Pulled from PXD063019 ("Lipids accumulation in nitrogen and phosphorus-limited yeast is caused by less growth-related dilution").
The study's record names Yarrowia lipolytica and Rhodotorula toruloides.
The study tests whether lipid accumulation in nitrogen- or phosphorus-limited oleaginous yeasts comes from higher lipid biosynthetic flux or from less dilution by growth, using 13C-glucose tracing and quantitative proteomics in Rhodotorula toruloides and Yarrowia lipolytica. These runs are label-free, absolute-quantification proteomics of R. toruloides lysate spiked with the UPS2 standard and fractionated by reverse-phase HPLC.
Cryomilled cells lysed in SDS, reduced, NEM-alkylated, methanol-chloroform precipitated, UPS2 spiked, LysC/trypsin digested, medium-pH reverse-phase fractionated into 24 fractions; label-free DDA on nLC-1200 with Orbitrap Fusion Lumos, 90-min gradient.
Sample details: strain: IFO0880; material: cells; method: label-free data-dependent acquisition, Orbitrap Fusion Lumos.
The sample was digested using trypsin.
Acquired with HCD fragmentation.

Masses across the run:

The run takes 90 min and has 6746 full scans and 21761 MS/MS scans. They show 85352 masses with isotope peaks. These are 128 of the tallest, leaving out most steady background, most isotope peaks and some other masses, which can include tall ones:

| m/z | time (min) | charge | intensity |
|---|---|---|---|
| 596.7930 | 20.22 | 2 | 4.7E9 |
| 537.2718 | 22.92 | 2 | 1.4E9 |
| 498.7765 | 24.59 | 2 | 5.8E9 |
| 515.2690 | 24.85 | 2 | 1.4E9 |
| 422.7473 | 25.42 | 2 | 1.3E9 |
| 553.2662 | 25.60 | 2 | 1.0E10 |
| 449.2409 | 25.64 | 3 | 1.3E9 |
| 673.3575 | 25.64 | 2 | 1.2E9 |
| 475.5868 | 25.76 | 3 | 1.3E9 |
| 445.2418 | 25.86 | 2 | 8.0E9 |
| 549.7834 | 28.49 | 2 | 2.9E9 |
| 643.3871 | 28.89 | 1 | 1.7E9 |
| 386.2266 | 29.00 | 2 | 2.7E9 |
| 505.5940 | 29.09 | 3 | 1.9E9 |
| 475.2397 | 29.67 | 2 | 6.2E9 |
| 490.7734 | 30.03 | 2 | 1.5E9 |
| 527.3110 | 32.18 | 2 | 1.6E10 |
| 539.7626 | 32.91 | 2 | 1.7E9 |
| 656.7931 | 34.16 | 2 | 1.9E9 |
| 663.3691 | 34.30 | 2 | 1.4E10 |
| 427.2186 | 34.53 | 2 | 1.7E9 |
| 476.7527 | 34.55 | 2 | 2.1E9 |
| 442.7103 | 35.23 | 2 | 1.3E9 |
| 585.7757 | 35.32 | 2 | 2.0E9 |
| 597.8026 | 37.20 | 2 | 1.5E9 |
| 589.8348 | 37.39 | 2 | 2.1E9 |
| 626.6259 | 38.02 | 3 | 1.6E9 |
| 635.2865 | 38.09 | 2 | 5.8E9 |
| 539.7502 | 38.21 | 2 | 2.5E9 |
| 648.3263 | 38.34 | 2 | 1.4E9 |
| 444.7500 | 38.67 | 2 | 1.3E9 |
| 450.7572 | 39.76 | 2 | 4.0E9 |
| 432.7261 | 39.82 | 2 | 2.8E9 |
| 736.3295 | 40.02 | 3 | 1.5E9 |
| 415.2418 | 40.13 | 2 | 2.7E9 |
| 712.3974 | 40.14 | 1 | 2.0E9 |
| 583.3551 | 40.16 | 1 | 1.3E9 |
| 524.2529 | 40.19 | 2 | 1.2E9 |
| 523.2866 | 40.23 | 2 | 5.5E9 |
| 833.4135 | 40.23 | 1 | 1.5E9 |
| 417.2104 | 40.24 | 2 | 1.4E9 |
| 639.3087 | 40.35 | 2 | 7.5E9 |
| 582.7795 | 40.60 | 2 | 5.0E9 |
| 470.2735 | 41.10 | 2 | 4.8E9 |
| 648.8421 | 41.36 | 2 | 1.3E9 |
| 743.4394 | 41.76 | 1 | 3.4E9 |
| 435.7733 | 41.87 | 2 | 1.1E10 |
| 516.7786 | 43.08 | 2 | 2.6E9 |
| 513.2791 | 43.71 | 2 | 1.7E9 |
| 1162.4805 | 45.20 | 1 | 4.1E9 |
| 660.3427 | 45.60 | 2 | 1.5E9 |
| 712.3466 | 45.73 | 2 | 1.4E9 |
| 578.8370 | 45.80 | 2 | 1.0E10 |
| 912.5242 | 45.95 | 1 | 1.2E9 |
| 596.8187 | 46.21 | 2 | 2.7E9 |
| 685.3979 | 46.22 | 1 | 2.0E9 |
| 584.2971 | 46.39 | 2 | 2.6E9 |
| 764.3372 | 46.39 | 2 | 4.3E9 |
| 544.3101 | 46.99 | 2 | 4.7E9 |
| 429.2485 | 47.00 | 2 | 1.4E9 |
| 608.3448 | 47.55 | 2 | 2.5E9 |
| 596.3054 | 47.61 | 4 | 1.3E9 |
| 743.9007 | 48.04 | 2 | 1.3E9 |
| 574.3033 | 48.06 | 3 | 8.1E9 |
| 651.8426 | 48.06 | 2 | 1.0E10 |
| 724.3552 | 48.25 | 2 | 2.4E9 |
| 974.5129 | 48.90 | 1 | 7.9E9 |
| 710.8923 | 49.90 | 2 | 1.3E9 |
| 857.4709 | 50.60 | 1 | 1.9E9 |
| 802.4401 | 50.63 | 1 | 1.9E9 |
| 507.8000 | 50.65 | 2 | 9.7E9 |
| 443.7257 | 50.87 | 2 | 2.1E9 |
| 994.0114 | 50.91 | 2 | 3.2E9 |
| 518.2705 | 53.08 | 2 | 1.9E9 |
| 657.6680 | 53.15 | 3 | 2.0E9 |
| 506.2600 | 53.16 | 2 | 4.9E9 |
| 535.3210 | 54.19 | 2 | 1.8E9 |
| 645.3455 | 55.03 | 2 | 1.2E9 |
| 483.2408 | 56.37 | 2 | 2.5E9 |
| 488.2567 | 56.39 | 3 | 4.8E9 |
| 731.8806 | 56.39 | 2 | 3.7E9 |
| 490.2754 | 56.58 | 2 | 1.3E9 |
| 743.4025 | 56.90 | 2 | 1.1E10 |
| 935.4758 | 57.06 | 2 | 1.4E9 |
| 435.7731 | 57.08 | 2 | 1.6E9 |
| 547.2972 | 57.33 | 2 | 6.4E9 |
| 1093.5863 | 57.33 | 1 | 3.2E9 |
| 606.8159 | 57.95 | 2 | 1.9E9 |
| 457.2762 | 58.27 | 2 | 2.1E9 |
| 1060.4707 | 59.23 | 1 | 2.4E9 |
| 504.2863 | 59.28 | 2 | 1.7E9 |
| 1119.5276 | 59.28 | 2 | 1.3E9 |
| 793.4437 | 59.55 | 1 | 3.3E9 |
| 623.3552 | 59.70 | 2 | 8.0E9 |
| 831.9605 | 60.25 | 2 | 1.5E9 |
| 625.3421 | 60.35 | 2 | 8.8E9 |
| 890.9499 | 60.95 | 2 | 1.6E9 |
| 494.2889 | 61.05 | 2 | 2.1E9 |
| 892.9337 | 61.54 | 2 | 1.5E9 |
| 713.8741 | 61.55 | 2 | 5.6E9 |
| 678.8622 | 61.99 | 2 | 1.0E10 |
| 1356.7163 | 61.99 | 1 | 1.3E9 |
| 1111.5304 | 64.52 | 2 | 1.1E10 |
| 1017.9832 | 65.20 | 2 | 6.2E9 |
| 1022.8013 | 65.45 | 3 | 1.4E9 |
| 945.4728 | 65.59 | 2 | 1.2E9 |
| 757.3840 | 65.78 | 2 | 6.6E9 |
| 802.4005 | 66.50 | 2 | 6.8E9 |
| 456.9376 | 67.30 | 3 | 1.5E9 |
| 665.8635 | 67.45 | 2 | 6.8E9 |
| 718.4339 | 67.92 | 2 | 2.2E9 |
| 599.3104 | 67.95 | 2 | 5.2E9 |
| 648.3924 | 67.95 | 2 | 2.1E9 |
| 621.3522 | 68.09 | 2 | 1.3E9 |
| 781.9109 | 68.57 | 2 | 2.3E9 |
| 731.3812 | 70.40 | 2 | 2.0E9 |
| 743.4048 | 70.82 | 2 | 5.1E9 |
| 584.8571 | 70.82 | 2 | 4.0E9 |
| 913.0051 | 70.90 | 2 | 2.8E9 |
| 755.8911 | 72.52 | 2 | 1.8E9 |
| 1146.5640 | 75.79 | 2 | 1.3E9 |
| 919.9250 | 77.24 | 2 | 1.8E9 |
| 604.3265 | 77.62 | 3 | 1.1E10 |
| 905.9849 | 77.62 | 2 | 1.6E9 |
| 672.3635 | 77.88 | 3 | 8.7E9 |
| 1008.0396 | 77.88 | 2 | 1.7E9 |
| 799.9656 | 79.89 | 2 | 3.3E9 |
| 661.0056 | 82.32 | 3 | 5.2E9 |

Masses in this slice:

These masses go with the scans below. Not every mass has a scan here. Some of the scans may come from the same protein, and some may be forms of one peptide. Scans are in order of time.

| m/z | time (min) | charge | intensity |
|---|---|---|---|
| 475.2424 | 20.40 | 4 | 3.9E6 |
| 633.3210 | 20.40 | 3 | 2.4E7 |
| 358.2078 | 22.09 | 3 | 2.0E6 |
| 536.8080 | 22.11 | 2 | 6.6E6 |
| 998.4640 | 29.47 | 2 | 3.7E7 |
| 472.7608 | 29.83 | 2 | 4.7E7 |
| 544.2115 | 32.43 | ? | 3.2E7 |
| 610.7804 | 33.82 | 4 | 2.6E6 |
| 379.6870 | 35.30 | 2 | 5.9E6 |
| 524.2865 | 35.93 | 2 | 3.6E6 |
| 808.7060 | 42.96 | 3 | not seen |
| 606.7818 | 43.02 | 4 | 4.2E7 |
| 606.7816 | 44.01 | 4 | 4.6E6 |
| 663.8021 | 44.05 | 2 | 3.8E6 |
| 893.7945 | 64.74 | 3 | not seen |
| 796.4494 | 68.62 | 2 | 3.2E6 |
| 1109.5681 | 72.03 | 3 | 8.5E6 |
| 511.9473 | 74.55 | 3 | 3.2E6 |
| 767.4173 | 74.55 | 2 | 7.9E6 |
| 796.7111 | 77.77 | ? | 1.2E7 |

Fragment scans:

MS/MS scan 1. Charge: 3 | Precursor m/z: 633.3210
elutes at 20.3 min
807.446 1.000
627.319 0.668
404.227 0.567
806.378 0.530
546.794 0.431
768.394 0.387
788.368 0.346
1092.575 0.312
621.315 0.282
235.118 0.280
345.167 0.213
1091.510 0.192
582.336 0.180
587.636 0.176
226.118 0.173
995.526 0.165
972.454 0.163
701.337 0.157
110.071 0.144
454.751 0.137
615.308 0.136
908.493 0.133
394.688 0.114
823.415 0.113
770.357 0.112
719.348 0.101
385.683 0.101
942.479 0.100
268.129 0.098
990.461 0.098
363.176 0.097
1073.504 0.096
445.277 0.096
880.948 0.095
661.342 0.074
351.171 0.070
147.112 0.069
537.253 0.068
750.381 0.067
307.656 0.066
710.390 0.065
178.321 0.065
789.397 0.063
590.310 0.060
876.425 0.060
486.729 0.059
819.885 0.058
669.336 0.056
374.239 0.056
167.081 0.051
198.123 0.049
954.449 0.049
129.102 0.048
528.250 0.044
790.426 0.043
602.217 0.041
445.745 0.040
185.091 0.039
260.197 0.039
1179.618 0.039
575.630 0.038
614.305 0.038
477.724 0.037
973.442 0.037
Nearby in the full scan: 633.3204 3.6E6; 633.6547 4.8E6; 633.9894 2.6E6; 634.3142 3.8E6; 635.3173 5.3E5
Shortlist: {"HPQPTASSPSTPQHANLK": 0.99}
Interpreted peaks: 110.071 = Imm-H | 129.102 = y(1)-H2O | 147.112 = y(1) | 167.081 = int(SP-H2O) | 185.091 = int(SP) | 198.123 = int(PQ-CO) | 226.118 = int(PQ) | 235.118 = b(2) | 260.197 = y(2) | 307.656 = b(6)-H2O(2+) | 345.167 = b(3)-H2O | 351.171 = b(7)-H2O(2+) | 363.176 = b(3) | 374.239 = y(3) | 394.688 = b(8)-H2O(2+) | 404.227 = y(7)(2+) | 445.277 = y(4) | 445.745 = y(8)-H2O(2+) | 454.751 = y(8)(2+) | 486.729 = b(10)-H2O(2+) | 537.253 = b(11)-H2O(2+) | 546.794 = y(10)(2+) | 582.336 = y(5) | 587.636 = y(17)(3+) | 590.310 = y(11)(2+) | 614.305 = b(6)-H2O | 627.319 = p-H2O(3+) | 661.342 = int(PQHANL) | 701.337 = b(7)-H2O | 710.390 = y(6) | 719.348 = b(7) | 768.394 = y(15)(2+) | 788.368 = b(8)-H2O | 790.426 = y(7)-NH3 | 806.378 = b(8) | 807.446 = y(7) | 819.885 = b(16)(2+) | 823.415 = y(16)-H2O(2+) | 876.425 = b(17)(2+) | 880.948 = y(17)(2+) | 908.493 = y(8) | 972.454 = b(10)-H2O | 973.442 = b(10)-NH3 | 990.461 = b(10) | 995.526 = y(9) | 1073.504 = b(11)-H2O | 1091.510 = b(11) | 1092.575 = y(10) | 1179.618 = y(11)

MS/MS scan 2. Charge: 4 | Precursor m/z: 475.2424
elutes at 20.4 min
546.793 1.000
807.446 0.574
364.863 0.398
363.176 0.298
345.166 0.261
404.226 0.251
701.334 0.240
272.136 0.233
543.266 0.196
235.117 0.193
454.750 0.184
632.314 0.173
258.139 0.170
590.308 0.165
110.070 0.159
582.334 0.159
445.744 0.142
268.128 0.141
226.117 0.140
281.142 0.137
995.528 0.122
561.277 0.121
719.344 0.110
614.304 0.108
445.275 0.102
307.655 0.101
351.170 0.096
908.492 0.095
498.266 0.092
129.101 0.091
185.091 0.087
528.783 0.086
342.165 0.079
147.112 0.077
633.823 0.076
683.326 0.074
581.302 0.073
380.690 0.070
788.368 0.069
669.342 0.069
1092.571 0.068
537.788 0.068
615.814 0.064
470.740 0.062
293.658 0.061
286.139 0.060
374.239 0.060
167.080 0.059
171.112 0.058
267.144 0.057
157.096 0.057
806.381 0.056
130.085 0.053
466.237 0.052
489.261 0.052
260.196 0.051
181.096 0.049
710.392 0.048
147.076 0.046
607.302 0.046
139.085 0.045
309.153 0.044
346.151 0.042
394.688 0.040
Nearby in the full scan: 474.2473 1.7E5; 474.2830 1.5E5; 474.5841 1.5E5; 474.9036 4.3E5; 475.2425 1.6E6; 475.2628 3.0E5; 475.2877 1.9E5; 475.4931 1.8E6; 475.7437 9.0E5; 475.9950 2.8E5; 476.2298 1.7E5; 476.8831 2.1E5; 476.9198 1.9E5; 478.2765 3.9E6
Same neutral mass as scan 1, in a different charge state and at about the same time. Shared peaks include that scan's y(7), y(7)(2+), y(8), y(8)(2+), y(9), y(10), y(10)(2+) and y(11)(2+).
Shortlist: {"HPQPTASSPSTPQHANLK": 0.99}
Interpreted peaks: 110.070 = Imm-H | 129.101 = y(1)-H2O | 130.085 = y(1)-NH3 | 147.112 = y(1) | 157.096 = int(SP-CO) | 167.080 = int(SP-H2O) | 185.091 = int(SP) | 226.117 = int(PQ) | 235.117 = b(2) | 260.196 = y(2) | 268.128 = int(PST-H2O) | 272.136 = b(5)-H2O(2+) | 281.142 = b(5)(2+) | 286.139 = int(PST) | 307.655 = b(6)-H2O(2+) | 345.166 = b(3)-H2O | 346.151 = b(3)-NH3 | 351.170 = b(7)-H2O(2+) | 363.176 = b(3) | 364.863 = y(10)(3+) | 374.239 = y(3) | 394.688 = b(8)-H2O(2+) | 404.226 = y(7)(2+) | 445.275 = y(4) | 445.744 = y(8)-H2O(2+) | 454.750 = y(8)(2+) | 470.740 = p-H2O(4+) | 489.261 = y(9)-H2O(2+) | 498.266 = y(9)(2+) | 537.788 = y(10)-H2O(2+) | 543.266 = b(5)-H2O | 546.793 = y(10)(2+) | 561.277 = b(5) | 581.302 = y(11)-H2O(2+) | 582.334 = y(5) | 590.308 = y(11)(2+) | 614.304 = b(6)-H2O | 632.314 = b(6) | 633.823 = y(12)(2+) | 669.342 = y(13)(2+) | 701.334 = b(7)-H2O | 710.392 = y(6) | 719.344 = b(7) | 788.368 = b(8)-H2O | 806.381 = b(8) | 807.446 = y(7) | 908.492 = y(8) | 995.528 = y(9) | 1092.571 = y(10)

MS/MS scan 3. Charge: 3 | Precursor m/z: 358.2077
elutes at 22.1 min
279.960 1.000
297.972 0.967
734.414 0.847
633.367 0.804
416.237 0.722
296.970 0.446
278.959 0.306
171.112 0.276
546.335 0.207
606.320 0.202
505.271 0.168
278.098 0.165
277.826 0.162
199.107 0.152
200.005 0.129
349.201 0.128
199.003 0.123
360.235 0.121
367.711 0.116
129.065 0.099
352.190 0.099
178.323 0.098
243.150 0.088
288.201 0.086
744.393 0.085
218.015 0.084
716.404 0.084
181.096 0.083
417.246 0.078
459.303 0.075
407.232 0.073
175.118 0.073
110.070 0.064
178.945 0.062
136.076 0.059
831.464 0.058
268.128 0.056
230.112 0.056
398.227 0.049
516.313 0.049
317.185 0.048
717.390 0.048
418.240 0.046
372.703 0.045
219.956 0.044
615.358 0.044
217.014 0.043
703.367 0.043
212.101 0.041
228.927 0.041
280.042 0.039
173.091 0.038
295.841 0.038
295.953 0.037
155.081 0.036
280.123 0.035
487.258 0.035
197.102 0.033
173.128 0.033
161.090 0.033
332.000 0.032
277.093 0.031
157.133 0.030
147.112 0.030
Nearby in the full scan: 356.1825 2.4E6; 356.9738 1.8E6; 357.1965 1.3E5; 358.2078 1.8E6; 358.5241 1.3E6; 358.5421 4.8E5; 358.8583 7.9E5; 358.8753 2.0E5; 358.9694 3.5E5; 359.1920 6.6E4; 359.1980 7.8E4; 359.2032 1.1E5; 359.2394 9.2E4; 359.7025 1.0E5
Shortlist: {"GALPTSSVGRK": 0.99}
Interpreted peaks: 129.065 = b(2) | 147.112 = y(1) | 277.826 = y(8)(3+) | 317.185 = y(6)(2+) | 360.235 = y(3) | 367.711 = y(7)(2+) | 407.232 = y(8)-H2O(2+) | 416.237 = y(8)(2+) | 459.303 = y(4) | 546.335 = y(5) | 615.358 = y(6)-H2O | 633.367 = y(6) | 716.404 = y(7)-H2O | 717.390 = y(7)-NH3 | 734.414 = y(7) | 831.464 = y(8)

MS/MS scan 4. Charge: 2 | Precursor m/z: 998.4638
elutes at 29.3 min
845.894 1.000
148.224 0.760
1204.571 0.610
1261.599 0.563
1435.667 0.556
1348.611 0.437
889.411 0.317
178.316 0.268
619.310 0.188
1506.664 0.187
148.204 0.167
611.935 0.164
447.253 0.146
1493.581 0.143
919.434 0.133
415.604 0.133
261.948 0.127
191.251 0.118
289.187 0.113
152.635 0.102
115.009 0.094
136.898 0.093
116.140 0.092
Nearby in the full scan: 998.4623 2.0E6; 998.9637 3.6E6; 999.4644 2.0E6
Shortlist: {"FASPSASSGPSTTAQGDSAAAK": 0.90}
Interpreted peaks: 289.187 = y(3) | 447.253 = y(5) | 619.310 = y(7) | 845.894 = y(19)(2+) | 889.411 = b(10) | 919.434 = y(10) | 1204.571 = y(13) | 1261.599 = y(14) | 1348.611 = y(15) | 1435.667 = y(16)

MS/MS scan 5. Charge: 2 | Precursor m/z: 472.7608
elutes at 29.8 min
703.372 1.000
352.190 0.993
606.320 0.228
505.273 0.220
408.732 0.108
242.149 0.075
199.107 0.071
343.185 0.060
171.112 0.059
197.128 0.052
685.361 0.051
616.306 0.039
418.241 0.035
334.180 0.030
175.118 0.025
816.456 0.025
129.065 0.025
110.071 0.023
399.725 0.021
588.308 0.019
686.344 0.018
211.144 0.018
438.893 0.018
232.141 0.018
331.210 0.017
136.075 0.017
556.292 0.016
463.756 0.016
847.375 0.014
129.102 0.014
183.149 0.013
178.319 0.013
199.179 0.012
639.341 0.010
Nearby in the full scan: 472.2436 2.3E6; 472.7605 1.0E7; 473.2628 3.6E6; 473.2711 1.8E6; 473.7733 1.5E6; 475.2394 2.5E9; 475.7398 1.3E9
Against scan 3, the neutral mass is about 128.09 Da lighter. Recurring here: scan 3's b(2). Moved by the same mass: scan 3's y(3) to 232.141 (y(2) here), y(4) to 331.210 (y(3) here), y(5) to 418.241 (y(4) here), y(6) to 505.273 (y(5) here), y(7) to 606.320 (y(6) here).
Shortlist: {"GALPTSSVGR": 0.99}
Interpreted peaks: 129.065 = b(2) | 171.112 = int(PT-CO) | 175.118 = y(1) | 183.149 = int(LP-CO) | 199.107 = int(PT) | 211.144 = int(LP) | 232.141 = y(2) | 242.149 = b(3) | 331.210 = y(3) | 343.185 = y(7)-H2O(2+) | 352.190 = y(7)(2+) | 399.725 = y(8)-H2O(2+) | 408.732 = y(8)(2+) | 418.241 = y(4) | 463.756 = p-H2O(2+) | 505.273 = y(5) | 588.308 = y(6)-H2O | 606.320 = y(6) | 685.361 = y(7)-H2O | 686.344 = y(7)-NH3 | 703.372 = y(7) | 816.456 = y(8)

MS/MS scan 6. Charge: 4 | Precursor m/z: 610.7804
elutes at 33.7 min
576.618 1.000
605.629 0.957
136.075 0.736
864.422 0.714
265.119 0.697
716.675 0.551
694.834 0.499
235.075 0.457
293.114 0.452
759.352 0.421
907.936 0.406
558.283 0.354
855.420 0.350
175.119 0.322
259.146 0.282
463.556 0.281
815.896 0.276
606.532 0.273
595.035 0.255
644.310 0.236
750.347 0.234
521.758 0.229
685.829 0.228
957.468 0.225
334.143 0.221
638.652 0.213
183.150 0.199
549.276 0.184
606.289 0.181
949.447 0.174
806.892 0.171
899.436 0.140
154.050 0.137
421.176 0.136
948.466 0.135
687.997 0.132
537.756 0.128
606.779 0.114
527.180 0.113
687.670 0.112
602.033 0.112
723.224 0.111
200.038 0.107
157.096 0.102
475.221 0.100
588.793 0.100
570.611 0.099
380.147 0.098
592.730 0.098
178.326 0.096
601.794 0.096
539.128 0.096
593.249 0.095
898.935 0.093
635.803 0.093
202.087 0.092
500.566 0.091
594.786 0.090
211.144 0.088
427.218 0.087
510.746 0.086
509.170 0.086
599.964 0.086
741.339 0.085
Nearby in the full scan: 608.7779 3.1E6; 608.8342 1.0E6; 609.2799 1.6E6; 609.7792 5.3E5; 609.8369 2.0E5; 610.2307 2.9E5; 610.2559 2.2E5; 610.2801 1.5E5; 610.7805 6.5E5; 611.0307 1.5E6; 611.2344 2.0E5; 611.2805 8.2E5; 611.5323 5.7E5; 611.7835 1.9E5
Shortlist: {"YESM[+15.9949]VSPLETGDTPREDGERR": 0.99}
Interpreted peaks: 136.075 = Imm-Y | 175.119 = y(1) | 183.150 = int(PL-CO) | 211.144 = int(PL) | 235.075 = int(SM[+15.9949]) | 259.146 = y(4)(2+) | 265.119 = a(2) | 293.114 = b(2) | 334.143 = int(SM[+15.9949]V) | 380.147 = b(3) | 421.176 = int(SM[+15.9949]VS) | 427.218 = int(SPLE) | 463.556 = y(12)(3+) | 509.170 = b(4)-H2O | 527.180 = b(4) | 537.756 = y(19)(4+) | 549.276 = y(9)-H2O(2+) | 558.283 = y(9)(2+) | 576.618 = y(15)(3+) | 594.786 = p-CH4SO(4+) | 605.629 = y(16)(3+) | 606.289 = p-H2O(4+) | 606.532 = p-NH3(4+) | 606.779 = p-NH3(4+) M+1 | 635.803 = y(11)-NH3(2+) | 638.652 = y(17)(3+) | 644.310 = y(11)(2+) | 685.829 = y(12)-H2O(2+) | 687.670 = y(18)(3+) | 694.834 = y(12)(2+) | 716.675 = y(19)(3+) | 750.347 = y(13)-H2O(2+) | 759.352 = y(13)(2+) | 806.892 = y(14)-H2O(2+) | 815.896 = y(14)(2+) | 855.420 = y(15)-H2O(2+) | 864.422 = y(15)(2+) | 898.935 = y(16)-H2O(2+) | 899.436 = y(7)-H2O | 907.936 = y(16)(2+) | 948.466 = y(17)-H2O(2+) | 957.468 = y(17)(2+)

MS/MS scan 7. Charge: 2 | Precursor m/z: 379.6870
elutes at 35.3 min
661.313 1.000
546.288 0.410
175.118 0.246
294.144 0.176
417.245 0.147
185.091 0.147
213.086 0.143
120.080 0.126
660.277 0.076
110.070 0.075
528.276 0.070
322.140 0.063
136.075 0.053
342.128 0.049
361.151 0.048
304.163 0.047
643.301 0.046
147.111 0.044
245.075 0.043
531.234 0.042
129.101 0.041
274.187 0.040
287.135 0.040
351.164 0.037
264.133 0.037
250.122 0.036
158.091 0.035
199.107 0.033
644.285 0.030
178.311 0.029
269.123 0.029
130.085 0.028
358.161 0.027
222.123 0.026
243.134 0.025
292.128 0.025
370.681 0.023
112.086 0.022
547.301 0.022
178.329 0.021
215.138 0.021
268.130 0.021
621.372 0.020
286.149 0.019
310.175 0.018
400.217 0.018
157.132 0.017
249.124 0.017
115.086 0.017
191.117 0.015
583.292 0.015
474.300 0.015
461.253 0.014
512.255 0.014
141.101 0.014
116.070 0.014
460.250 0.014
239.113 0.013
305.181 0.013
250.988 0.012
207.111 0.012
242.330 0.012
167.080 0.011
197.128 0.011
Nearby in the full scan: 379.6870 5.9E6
Shortlist: {"PDEQAAK": 0.90}
Interpreted peaks: 129.101 = y(1)-H2O | 130.085 = y(1)-NH3 | 147.111 = y(1) | 185.091 = a(2) | 213.086 = b(2) | 245.075 = int(DE) | 342.128 = b(3) | 370.681 = p-H2O(2+) | 400.217 = y(4)-NH3 | 417.245 = y(4) | 528.276 = y(5)-H2O | 546.288 = y(5) | 643.301 = y(6)-H2O | 644.285 = y(6)-NH3 | 661.313 = y(6)

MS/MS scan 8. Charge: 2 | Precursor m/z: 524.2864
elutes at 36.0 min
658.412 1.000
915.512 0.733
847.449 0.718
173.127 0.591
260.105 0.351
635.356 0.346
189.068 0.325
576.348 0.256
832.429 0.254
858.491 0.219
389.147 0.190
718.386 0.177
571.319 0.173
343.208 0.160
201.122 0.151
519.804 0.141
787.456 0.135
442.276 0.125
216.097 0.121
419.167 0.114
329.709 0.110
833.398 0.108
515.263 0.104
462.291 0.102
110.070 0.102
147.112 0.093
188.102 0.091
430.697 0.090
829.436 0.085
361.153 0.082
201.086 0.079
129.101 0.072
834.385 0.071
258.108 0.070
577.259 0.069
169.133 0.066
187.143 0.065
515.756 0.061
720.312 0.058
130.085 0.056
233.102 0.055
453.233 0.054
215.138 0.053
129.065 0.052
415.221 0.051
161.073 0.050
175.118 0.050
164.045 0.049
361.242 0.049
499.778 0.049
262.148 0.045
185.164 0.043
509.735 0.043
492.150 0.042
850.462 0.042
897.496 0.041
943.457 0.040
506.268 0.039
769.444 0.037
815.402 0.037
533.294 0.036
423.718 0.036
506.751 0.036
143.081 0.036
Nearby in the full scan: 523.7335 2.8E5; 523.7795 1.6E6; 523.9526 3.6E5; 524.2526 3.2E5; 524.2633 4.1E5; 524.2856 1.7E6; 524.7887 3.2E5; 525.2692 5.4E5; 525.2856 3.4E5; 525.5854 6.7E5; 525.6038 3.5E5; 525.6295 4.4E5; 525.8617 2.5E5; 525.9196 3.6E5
Shortlist: {"MGAEPVTTIK at M+1": 0.90}
Interpreted peaks: 129.065 = int(GA) | 129.101 = y(1)-H2O | 130.085 = y(1)-NH3 | 147.112 = y(1) | 161.073 = a(2) | 173.127 = int(VT-CO) | 187.143 = int(TI-CO) | 189.068 = b(2) | 201.086 = int(AE) | 201.122 = int(VT) | 215.138 = int(TI) | 258.108 = int(GAE) | 260.105 = b(3) | 329.709 = y(6)(2+) | 361.153 = a(4) | 361.242 = y(3) | 389.147 = b(4) | 462.291 = y(4) | 515.263 = p-NH3(2+) | 658.412 = y(6) | 769.444 = y(7)-H2O | 787.456 = y(7) | 858.491 = y(8) | 897.496 = y(9)-H2O | 915.512 = y(9)

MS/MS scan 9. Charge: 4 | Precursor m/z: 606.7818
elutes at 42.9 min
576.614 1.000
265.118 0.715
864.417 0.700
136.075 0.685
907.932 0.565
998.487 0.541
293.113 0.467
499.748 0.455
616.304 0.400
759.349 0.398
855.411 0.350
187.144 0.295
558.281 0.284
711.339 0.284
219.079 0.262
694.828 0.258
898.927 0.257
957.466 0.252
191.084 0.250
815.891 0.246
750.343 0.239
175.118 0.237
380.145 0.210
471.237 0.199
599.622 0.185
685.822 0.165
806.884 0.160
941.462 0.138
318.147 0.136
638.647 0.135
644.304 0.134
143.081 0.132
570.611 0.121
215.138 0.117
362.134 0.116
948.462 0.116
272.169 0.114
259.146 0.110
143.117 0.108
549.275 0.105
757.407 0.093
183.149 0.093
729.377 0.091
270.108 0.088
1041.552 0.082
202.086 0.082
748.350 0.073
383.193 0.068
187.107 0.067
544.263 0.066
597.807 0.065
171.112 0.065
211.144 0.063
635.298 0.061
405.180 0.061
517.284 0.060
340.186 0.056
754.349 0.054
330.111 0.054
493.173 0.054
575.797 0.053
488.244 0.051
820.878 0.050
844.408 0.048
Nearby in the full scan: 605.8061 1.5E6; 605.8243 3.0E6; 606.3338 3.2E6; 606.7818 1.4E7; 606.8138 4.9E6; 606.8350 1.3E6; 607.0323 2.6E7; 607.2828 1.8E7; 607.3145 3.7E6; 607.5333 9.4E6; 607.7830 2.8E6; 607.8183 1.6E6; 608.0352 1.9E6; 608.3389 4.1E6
Against scan 6, this peptide measures about 15.99 Da lighter. The peaks in common include scan 6's y(12)(2+), y(13)(2+), y(14)(2+), y(15)(2+), y(15)(3+), y(16)(2+), y(17)(2+) and y(17)(3+). Moved by the same mass, divided by the ion's charge: scan 6's y(19)(3+) to 711.339.
Shortlist: {"YESMVSPLETGDTPREDGERR": 0.99}
Interpreted peaks: 136.075 = Imm-Y | 175.118 = y(1) | 183.149 = int(PL-CO) | 187.107 = int(VS) | 191.084 = int(SM-CO) | 211.144 = int(PL) | 219.079 = int(SM) | 259.146 = y(4)(2+) | 265.118 = a(2) | 293.113 = b(2) | 318.147 = int(SMV) | 340.186 = int(PLE) | 362.134 = b(3)-H2O | 380.145 = b(3) | 405.180 = int(SMVS) | 493.173 = b(4)-H2O | 517.284 = y(4) | 544.263 = y(14)(3+) | 549.275 = y(9)-H2O(2+) | 558.281 = y(9)(2+) | 576.614 = y(15)(3+) | 635.298 = y(11)-H2O(2+) | 638.647 = y(17)(3+) | 644.304 = y(11)(2+) | 685.822 = y(12)-H2O(2+) | 694.828 = y(12)(2+) | 711.339 = y(19)(3+) | 750.343 = y(13)-H2O(2+) | 754.349 = y(20)(3+) | 759.349 = y(13)(2+) | 806.884 = y(14)-H2O(2+) | 815.891 = y(14)(2+) | 855.411 = y(15)-H2O(2+) | 864.417 = y(15)(2+) | 898.927 = y(16)-H2O(2+) | 907.932 = y(16)(2+) | 948.462 = y(17)-H2O(2+) | 957.466 = y(17)(2+)

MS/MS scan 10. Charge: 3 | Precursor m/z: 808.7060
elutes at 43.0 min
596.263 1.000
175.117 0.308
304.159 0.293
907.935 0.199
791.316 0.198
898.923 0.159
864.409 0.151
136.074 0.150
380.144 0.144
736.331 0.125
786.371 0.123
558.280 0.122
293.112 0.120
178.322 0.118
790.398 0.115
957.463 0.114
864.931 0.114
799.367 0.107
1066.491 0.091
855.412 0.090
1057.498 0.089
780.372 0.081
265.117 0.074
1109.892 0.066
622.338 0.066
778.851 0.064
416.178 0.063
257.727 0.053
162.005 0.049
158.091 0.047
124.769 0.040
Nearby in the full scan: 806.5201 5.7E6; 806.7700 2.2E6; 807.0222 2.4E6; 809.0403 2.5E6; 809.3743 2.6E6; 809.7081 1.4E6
Same neutral mass as scan 9, at another charge and at about the same time. The peaks in common include scan 9's b(2), b(3), y(1), y(9)(2+), y(15)(2+), y(16)(2+) and y(17)(2+).
Shortlist: {"YESMVSPLETGDTPREDGERR": 0.90}
Interpreted peaks: 136.074 = Imm-Y | 158.091 = y(1)-NH3 | 175.117 = y(1) | 265.117 = a(2) | 293.112 = b(2) | 380.144 = b(3) | 558.280 = y(9)(2+) | 855.412 = y(15)-H2O(2+) | 864.409 = y(15)(2+) | 898.923 = y(16)-H2O(2+) | 907.935 = y(16)(2+) | 957.463 = y(17)(2+) | 1057.498 = y(19)-H2O(2+) | 1066.491 = y(19)(2+)

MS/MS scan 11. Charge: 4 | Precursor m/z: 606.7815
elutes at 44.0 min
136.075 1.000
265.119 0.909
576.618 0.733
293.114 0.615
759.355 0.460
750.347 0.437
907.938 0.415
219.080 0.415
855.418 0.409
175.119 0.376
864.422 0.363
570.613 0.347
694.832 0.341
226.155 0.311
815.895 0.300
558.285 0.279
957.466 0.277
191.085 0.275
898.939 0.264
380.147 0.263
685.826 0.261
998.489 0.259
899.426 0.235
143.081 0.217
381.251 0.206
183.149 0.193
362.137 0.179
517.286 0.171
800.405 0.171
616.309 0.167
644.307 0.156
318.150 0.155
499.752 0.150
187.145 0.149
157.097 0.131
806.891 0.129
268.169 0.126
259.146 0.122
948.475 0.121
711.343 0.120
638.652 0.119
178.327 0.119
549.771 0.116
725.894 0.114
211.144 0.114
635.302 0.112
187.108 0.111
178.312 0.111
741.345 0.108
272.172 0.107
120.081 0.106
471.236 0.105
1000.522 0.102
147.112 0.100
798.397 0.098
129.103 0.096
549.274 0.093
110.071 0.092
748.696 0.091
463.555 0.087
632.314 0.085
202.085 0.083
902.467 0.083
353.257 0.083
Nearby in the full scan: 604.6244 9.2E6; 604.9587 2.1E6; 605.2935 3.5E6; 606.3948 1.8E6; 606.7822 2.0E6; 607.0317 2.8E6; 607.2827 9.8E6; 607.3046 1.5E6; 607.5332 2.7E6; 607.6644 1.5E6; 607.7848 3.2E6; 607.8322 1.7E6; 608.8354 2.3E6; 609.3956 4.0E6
The same neutral mass as scan 10, in a different charge state. Recurring here: scan 10's b(2), b(3), y(1), y(9)(2+), y(15)(2+), y(16)(2+) and y(17)(2+).
Shortlist: {"YESMVSPLETGDTPREDGERR": 0.99}
Interpreted peaks: 136.075 = Imm-Y | 175.119 = y(1) | 183.149 = int(PL-CO) | 187.108 = int(VS) | 191.085 = int(SM-CO) | 211.144 = int(PL) | 219.080 = int(SM) | 259.146 = y(4)(2+) | 265.119 = a(2) | 293.114 = b(2) | 318.150 = int(SMV) | 362.137 = b(3)-H2O | 380.147 = b(3) | 463.555 = y(12)(3+) | 517.286 = y(4) | 549.274 = y(9)-H2O(2+) | 549.771 = y(9)-NH3(2+) | 558.285 = y(9)(2+) | 576.618 = y(15)(3+) | 632.314 = y(5) | 635.302 = y(11)-H2O(2+) | 638.652 = y(17)(3+) | 644.307 = y(11)(2+) | 685.826 = y(12)-H2O(2+) | 694.832 = y(12)(2+) | 711.343 = y(19)(3+) | 750.347 = y(13)-H2O(2+) | 759.355 = y(13)(2+) | 806.891 = y(14)-H2O(2+) | 815.895 = y(14)(2+) | 855.418 = y(15)-H2O(2+) | 864.422 = y(15)(2+) | 898.939 = y(16)-H2O(2+) | 899.426 = y(16)-NH3(2+) | 907.938 = y(16)(2+) | 948.475 = y(17)-H2O(2+) | 957.466 = y(17)(2+)

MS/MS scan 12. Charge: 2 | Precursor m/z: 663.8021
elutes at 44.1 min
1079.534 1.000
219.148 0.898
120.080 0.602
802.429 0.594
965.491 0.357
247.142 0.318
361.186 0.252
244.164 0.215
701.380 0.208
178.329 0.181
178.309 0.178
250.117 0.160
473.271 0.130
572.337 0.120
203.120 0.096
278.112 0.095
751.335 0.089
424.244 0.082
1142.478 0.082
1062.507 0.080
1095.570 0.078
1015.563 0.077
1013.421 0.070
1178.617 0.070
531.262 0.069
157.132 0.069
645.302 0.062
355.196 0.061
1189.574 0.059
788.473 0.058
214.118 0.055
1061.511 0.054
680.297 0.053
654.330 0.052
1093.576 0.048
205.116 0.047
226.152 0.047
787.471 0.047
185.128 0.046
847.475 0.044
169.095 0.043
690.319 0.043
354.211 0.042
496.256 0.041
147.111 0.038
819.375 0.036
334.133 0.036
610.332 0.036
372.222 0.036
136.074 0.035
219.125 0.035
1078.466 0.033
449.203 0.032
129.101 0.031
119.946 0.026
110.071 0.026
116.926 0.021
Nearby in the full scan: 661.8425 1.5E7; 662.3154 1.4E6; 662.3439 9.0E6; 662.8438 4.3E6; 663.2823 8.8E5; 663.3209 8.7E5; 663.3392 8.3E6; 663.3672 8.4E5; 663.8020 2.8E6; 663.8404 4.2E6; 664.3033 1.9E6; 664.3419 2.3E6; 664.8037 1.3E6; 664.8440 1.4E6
Shortlist: {"ALEDFADTM[+15.9949]AAR": 0.90}
Interpreted peaks: 120.080 = Imm-F | 157.132 = a(2) | 185.128 = b(2) | 680.297 = y(6) | 751.335 = y(7) | 1013.421 = y(9) | 1078.466 = y(10)-CH4SO | 1142.478 = y(10)
Further peaks fit a co-eluting peptide: FVNYTEVTQPK (2+, m/z 663.34): 147.111 = y(1) | 244.164 = y(2) | 247.142 = b(2) | 361.186 = b(3) | 372.222 = y(3) | 473.271 = y(4) | 572.337 = y(5) | 701.380 = y(6) | 802.429 = y(7) | 965.491 = y(8) | 1079.534 = y(9)

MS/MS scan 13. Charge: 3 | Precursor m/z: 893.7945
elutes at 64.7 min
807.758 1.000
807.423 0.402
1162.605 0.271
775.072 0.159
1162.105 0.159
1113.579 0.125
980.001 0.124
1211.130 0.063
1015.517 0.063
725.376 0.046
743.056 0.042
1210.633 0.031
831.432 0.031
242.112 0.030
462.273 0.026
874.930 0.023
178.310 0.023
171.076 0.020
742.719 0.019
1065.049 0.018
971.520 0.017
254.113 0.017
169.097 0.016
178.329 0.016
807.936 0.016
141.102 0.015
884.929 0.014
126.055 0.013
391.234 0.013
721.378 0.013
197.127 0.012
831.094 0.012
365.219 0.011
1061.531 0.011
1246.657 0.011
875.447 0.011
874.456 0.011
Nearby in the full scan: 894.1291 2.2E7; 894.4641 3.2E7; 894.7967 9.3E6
Shortlist: {"STAPPPVAPLPSDFGRPAATEIASSSR": 0.90}
Interpreted peaks: 171.076 = b(2)-H2O | 242.112 = b(3)-H2O | 365.219 = int(PPVA) | 391.234 = int(PPPV) | 462.273 = int(PPPVA) | 725.376 = y(14)(2+) | 807.423 = y(24)(3+) | 807.758 = y(24)(3+) M+1 | 874.930 = y(17)(2+) | 980.001 = y(19)(2+) | 1015.517 = y(20)(2+) | 1065.049 = y(21)(2+) | 1113.579 = y(22)(2+) | 1162.105 = y(23)(2+) | 1162.605 = y(23)(2+) M+1 | 1210.633 = y(24)(2+) | 1211.130 = y(24)(2+) M+1

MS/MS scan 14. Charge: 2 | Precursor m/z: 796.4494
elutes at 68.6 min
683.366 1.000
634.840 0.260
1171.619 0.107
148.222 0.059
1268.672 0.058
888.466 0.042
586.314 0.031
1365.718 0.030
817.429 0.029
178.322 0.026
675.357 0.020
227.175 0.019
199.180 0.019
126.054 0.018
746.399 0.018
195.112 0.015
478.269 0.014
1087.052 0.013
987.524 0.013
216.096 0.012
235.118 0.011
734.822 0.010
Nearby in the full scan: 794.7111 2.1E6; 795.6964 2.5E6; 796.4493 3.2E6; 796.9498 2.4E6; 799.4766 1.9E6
Shortlist: {"LLPPPSVAAAFPGQAR": 0.99}
Interpreted peaks: 195.112 = int(PP) | 199.180 = a(2) | 227.175 = b(2) | 478.269 = int(PPPSV) | 586.314 = y(12)(2+) | 634.840 = y(13)(2+) | 675.357 = y(6) | 683.366 = y(14)(2+) | 746.399 = y(7) | 817.429 = y(8) | 888.466 = y(9) | 1171.619 = y(12) | 1268.672 = y(13) | 1365.718 = y(14)

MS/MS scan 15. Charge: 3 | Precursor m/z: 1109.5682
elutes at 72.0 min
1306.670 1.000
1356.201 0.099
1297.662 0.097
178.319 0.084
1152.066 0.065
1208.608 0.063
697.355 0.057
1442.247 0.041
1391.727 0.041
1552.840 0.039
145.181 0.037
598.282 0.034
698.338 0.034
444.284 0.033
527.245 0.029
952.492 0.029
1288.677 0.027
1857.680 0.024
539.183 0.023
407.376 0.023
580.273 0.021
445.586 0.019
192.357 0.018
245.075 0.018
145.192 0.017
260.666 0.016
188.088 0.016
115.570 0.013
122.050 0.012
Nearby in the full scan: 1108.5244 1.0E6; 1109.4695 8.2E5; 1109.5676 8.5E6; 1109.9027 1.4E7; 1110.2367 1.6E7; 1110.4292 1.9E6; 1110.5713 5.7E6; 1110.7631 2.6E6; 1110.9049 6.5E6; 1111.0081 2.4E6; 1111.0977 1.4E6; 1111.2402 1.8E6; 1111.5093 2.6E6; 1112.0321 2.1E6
Shortlist: {"ESLNTAVPVLSTSTGTTDSSVTLLDHQQPTVK": 0.90}
Interpreted peaks: 444.284 = y(4) | 527.245 = b(5)-H2O | 598.282 = b(6)-H2O | 697.355 = b(7)-H2O | 698.338 = b(7)-NH3 | 952.492 = y(8) | 1152.066 = y(22)(2+) | 1208.608 = y(23)(2+) | 1297.662 = y(25)-H2O(2+) | 1306.670 = y(25)(2+) | 1356.201 = y(26)(2+) | 1391.727 = y(27)(2+) | 1442.247 = y(28)(2+) | 1552.840 = y(14)

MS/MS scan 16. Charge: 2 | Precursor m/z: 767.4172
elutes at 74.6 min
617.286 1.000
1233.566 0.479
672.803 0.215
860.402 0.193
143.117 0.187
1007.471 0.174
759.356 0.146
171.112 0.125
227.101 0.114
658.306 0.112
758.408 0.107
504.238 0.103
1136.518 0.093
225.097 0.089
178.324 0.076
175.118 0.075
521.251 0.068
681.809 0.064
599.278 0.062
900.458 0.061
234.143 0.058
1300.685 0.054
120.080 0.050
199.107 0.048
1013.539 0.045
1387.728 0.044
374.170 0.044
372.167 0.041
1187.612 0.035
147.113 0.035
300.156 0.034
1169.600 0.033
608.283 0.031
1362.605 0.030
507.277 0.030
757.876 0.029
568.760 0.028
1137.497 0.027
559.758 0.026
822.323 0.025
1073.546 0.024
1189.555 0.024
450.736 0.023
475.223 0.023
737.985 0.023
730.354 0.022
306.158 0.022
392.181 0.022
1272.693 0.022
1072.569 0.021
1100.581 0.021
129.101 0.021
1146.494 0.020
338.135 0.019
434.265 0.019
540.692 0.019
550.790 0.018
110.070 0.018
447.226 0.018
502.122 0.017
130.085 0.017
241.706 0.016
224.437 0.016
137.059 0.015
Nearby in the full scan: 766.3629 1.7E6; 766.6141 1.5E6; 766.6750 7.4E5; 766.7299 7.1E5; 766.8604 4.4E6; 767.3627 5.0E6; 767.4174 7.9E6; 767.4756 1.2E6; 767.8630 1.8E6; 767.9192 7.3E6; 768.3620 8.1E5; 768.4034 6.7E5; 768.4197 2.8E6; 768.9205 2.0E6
Shortlist: {"RLEAMEGLLSSLSK": 0.90}
Interpreted peaks: 129.101 = y(1)-H2O | 130.085 = y(1)-NH3 | 147.113 = y(1) | 234.143 = y(2) | 434.265 = y(4) | 450.736 = b(8)(2+) | 507.277 = b(9)(2+) | 550.790 = b(10)(2+) | 730.354 = b(6) | 758.408 = p-H2O(2+) | 900.458 = b(8) | 1013.539 = b(9) | 1100.581 = b(10) | 1169.600 = b(11)-H2O | 1187.612 = b(11) | 1272.693 = a(12) | 1300.685 = b(12) | 1387.728 = b(13)

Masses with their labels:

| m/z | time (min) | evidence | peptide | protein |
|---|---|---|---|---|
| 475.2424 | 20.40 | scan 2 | HPQPTASSPSTPQHANLK | BY PROTMAP: gi|472588551|gb|EMS26023.1| Zn(2)-C6 transcription factor [Rhodosporidium toruloides NP11] gi|647396340|emb|CDR38431.1| RHTO0S03e09450g1_1 [Rhodosporidium toruloides] (A0A0K3CBV3) |
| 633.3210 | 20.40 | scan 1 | HPQPTASSPSTPQHANLK | BY PROTMAP: gi|472588551|gb|EMS26023.1| Zn(2)-C6 transcription factor [Rhodosporidium toruloides NP11] gi|647396340|emb|CDR38431.1| RHTO0S03e09450g1_1 [Rhodosporidium toruloides] (A0A0K3CBV3) |
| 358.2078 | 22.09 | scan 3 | GALPTSSVGRK | Vps5 C terminal like-domain containing protein (A0A2S9ZX07) |
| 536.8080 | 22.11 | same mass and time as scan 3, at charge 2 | GALPTSSVGRK | Vps5 C terminal like-domain containing protein (A0A2S9ZX07) |
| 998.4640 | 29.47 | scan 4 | FASPSASSGPSTTAQGDSAAAK | BY PROTMAP: gi|472588551|gb|EMS26023.1| Zn(2)-C6 transcription factor [Rhodosporidium toruloides NP11] gi|647396340|emb|CDR38431.1| RHTO0S03e09450g1_1 [Rhodosporidium toruloides] (A0A0K3CBV3) |
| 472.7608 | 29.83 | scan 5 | GALPTSSVGR | Vps5 C terminal like-domain containing protein (A0A2S9ZX07) |
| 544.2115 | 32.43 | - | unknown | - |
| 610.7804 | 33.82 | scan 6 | YESM[+15.9949]VSPLETGDTPREDGERR | Vps5 C terminal like-domain containing protein (A0A2S9ZX07) |
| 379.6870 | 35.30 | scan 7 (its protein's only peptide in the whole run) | PDEQAAK | ATP-dependent DNA helicase (A0A061AF11) (rests on one peptide) |
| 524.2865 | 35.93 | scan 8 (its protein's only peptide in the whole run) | MGAEPVTTIK at M+1 | BY PROTMAP: gi|472584099|gb|EMS21705.1| WD repeat protein [Rhodosporidium toruloides NP11] gi|647394577|emb|CDR35808.1| RHTO0S01e07558g1_1 [Rhodosporidium toruloides] (A0A0K3CLM0) (rests on one peptide) |
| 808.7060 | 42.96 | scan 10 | YESMVSPLETGDTPREDGERR | Vps5 C terminal like-domain containing protein (A0A2S9ZX07) |
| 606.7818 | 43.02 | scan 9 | YESMVSPLETGDTPREDGERR | Vps5 C terminal like-domain containing protein (A0A2S9ZX07) |
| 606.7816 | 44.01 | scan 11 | YESMVSPLETGDTPREDGERR | Vps5 C terminal like-domain containing protein (A0A2S9ZX07) |
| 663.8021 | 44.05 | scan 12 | ALEDFADTM[+15.9949]AAR | Vps5 C terminal like-domain containing protein (A0A2S9ZX07) |
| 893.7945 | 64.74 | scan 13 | STAPPPVAPLPSDFGRPAATEIASSSR | BY PROTMAP: gi|472588551|gb|EMS26023.1| Zn(2)-C6 transcription factor [Rhodosporidium toruloides NP11] gi|647396340|emb|CDR38431.1| RHTO0S03e09450g1_1 [Rhodosporidium toruloides] (A0A0K3CBV3) |
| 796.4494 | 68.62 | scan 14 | LLPPPSVAAAFPGQAR | BY PROTMAP: gi|472588551|gb|EMS26023.1| Zn(2)-C6 transcription factor [Rhodosporidium toruloides NP11] gi|647396340|emb|CDR38431.1| RHTO0S03e09450g1_1 [Rhodosporidium toruloides] (A0A0K3CBV3) |
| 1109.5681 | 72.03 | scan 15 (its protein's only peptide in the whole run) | ESLNTAVPVLSTSTGTTDSSVTLLDHQQPTVK | Uncharacterized protein (A0A0K3CRV8) (rests on one peptide) |
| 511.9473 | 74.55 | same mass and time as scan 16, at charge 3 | RLEAMEGLLSSLSK | BY PROTMAP: gi|472588551|gb|EMS26023.1| Zn(2)-C6 transcription factor [Rhodosporidium toruloides NP11] gi|647396340|emb|CDR38431.1| RHTO0S03e09450g1_1 [Rhodosporidium toruloides] (A0A0K3CBV3) |
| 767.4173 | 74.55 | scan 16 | RLEAMEGLLSSLSK | BY PROTMAP: gi|472588551|gb|EMS26023.1| Zn(2)-C6 transcription factor [Rhodosporidium toruloides NP11] gi|647396340|emb|CDR38431.1| RHTO0S03e09450g1_1 [Rhodosporidium toruloides] (A0A0K3CBV3) |
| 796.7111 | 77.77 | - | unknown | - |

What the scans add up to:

- Scans 1, 2, 4, 13, 14 and 16: 5 peptides of BY PROTMAP: gi|472588551|gb|EMS26023.1| Zn(2)-C6 transcription factor [Rhodosporidium toruloides NP11] gi|647396340|emb|CDR38431.1| RHTO0S03e09450g1_1 [Rhodosporidium toruloides] (FGENESH: predicted gene_1.482, A0A0K3CBV3). These scans cover residues 9-30, 100-113, 125-151, 292-307 and 670-687 of its 973 residues.
- Scans 3, 5, 6, 9, 10, 11 and 12: 4 peptides of Vps5 C terminal like-domain containing protein (AAT19DRAFT_11517, A0A2S9ZX07). These scans cover residues 227-237, 338-358 and 880-891 of its 1025 residues.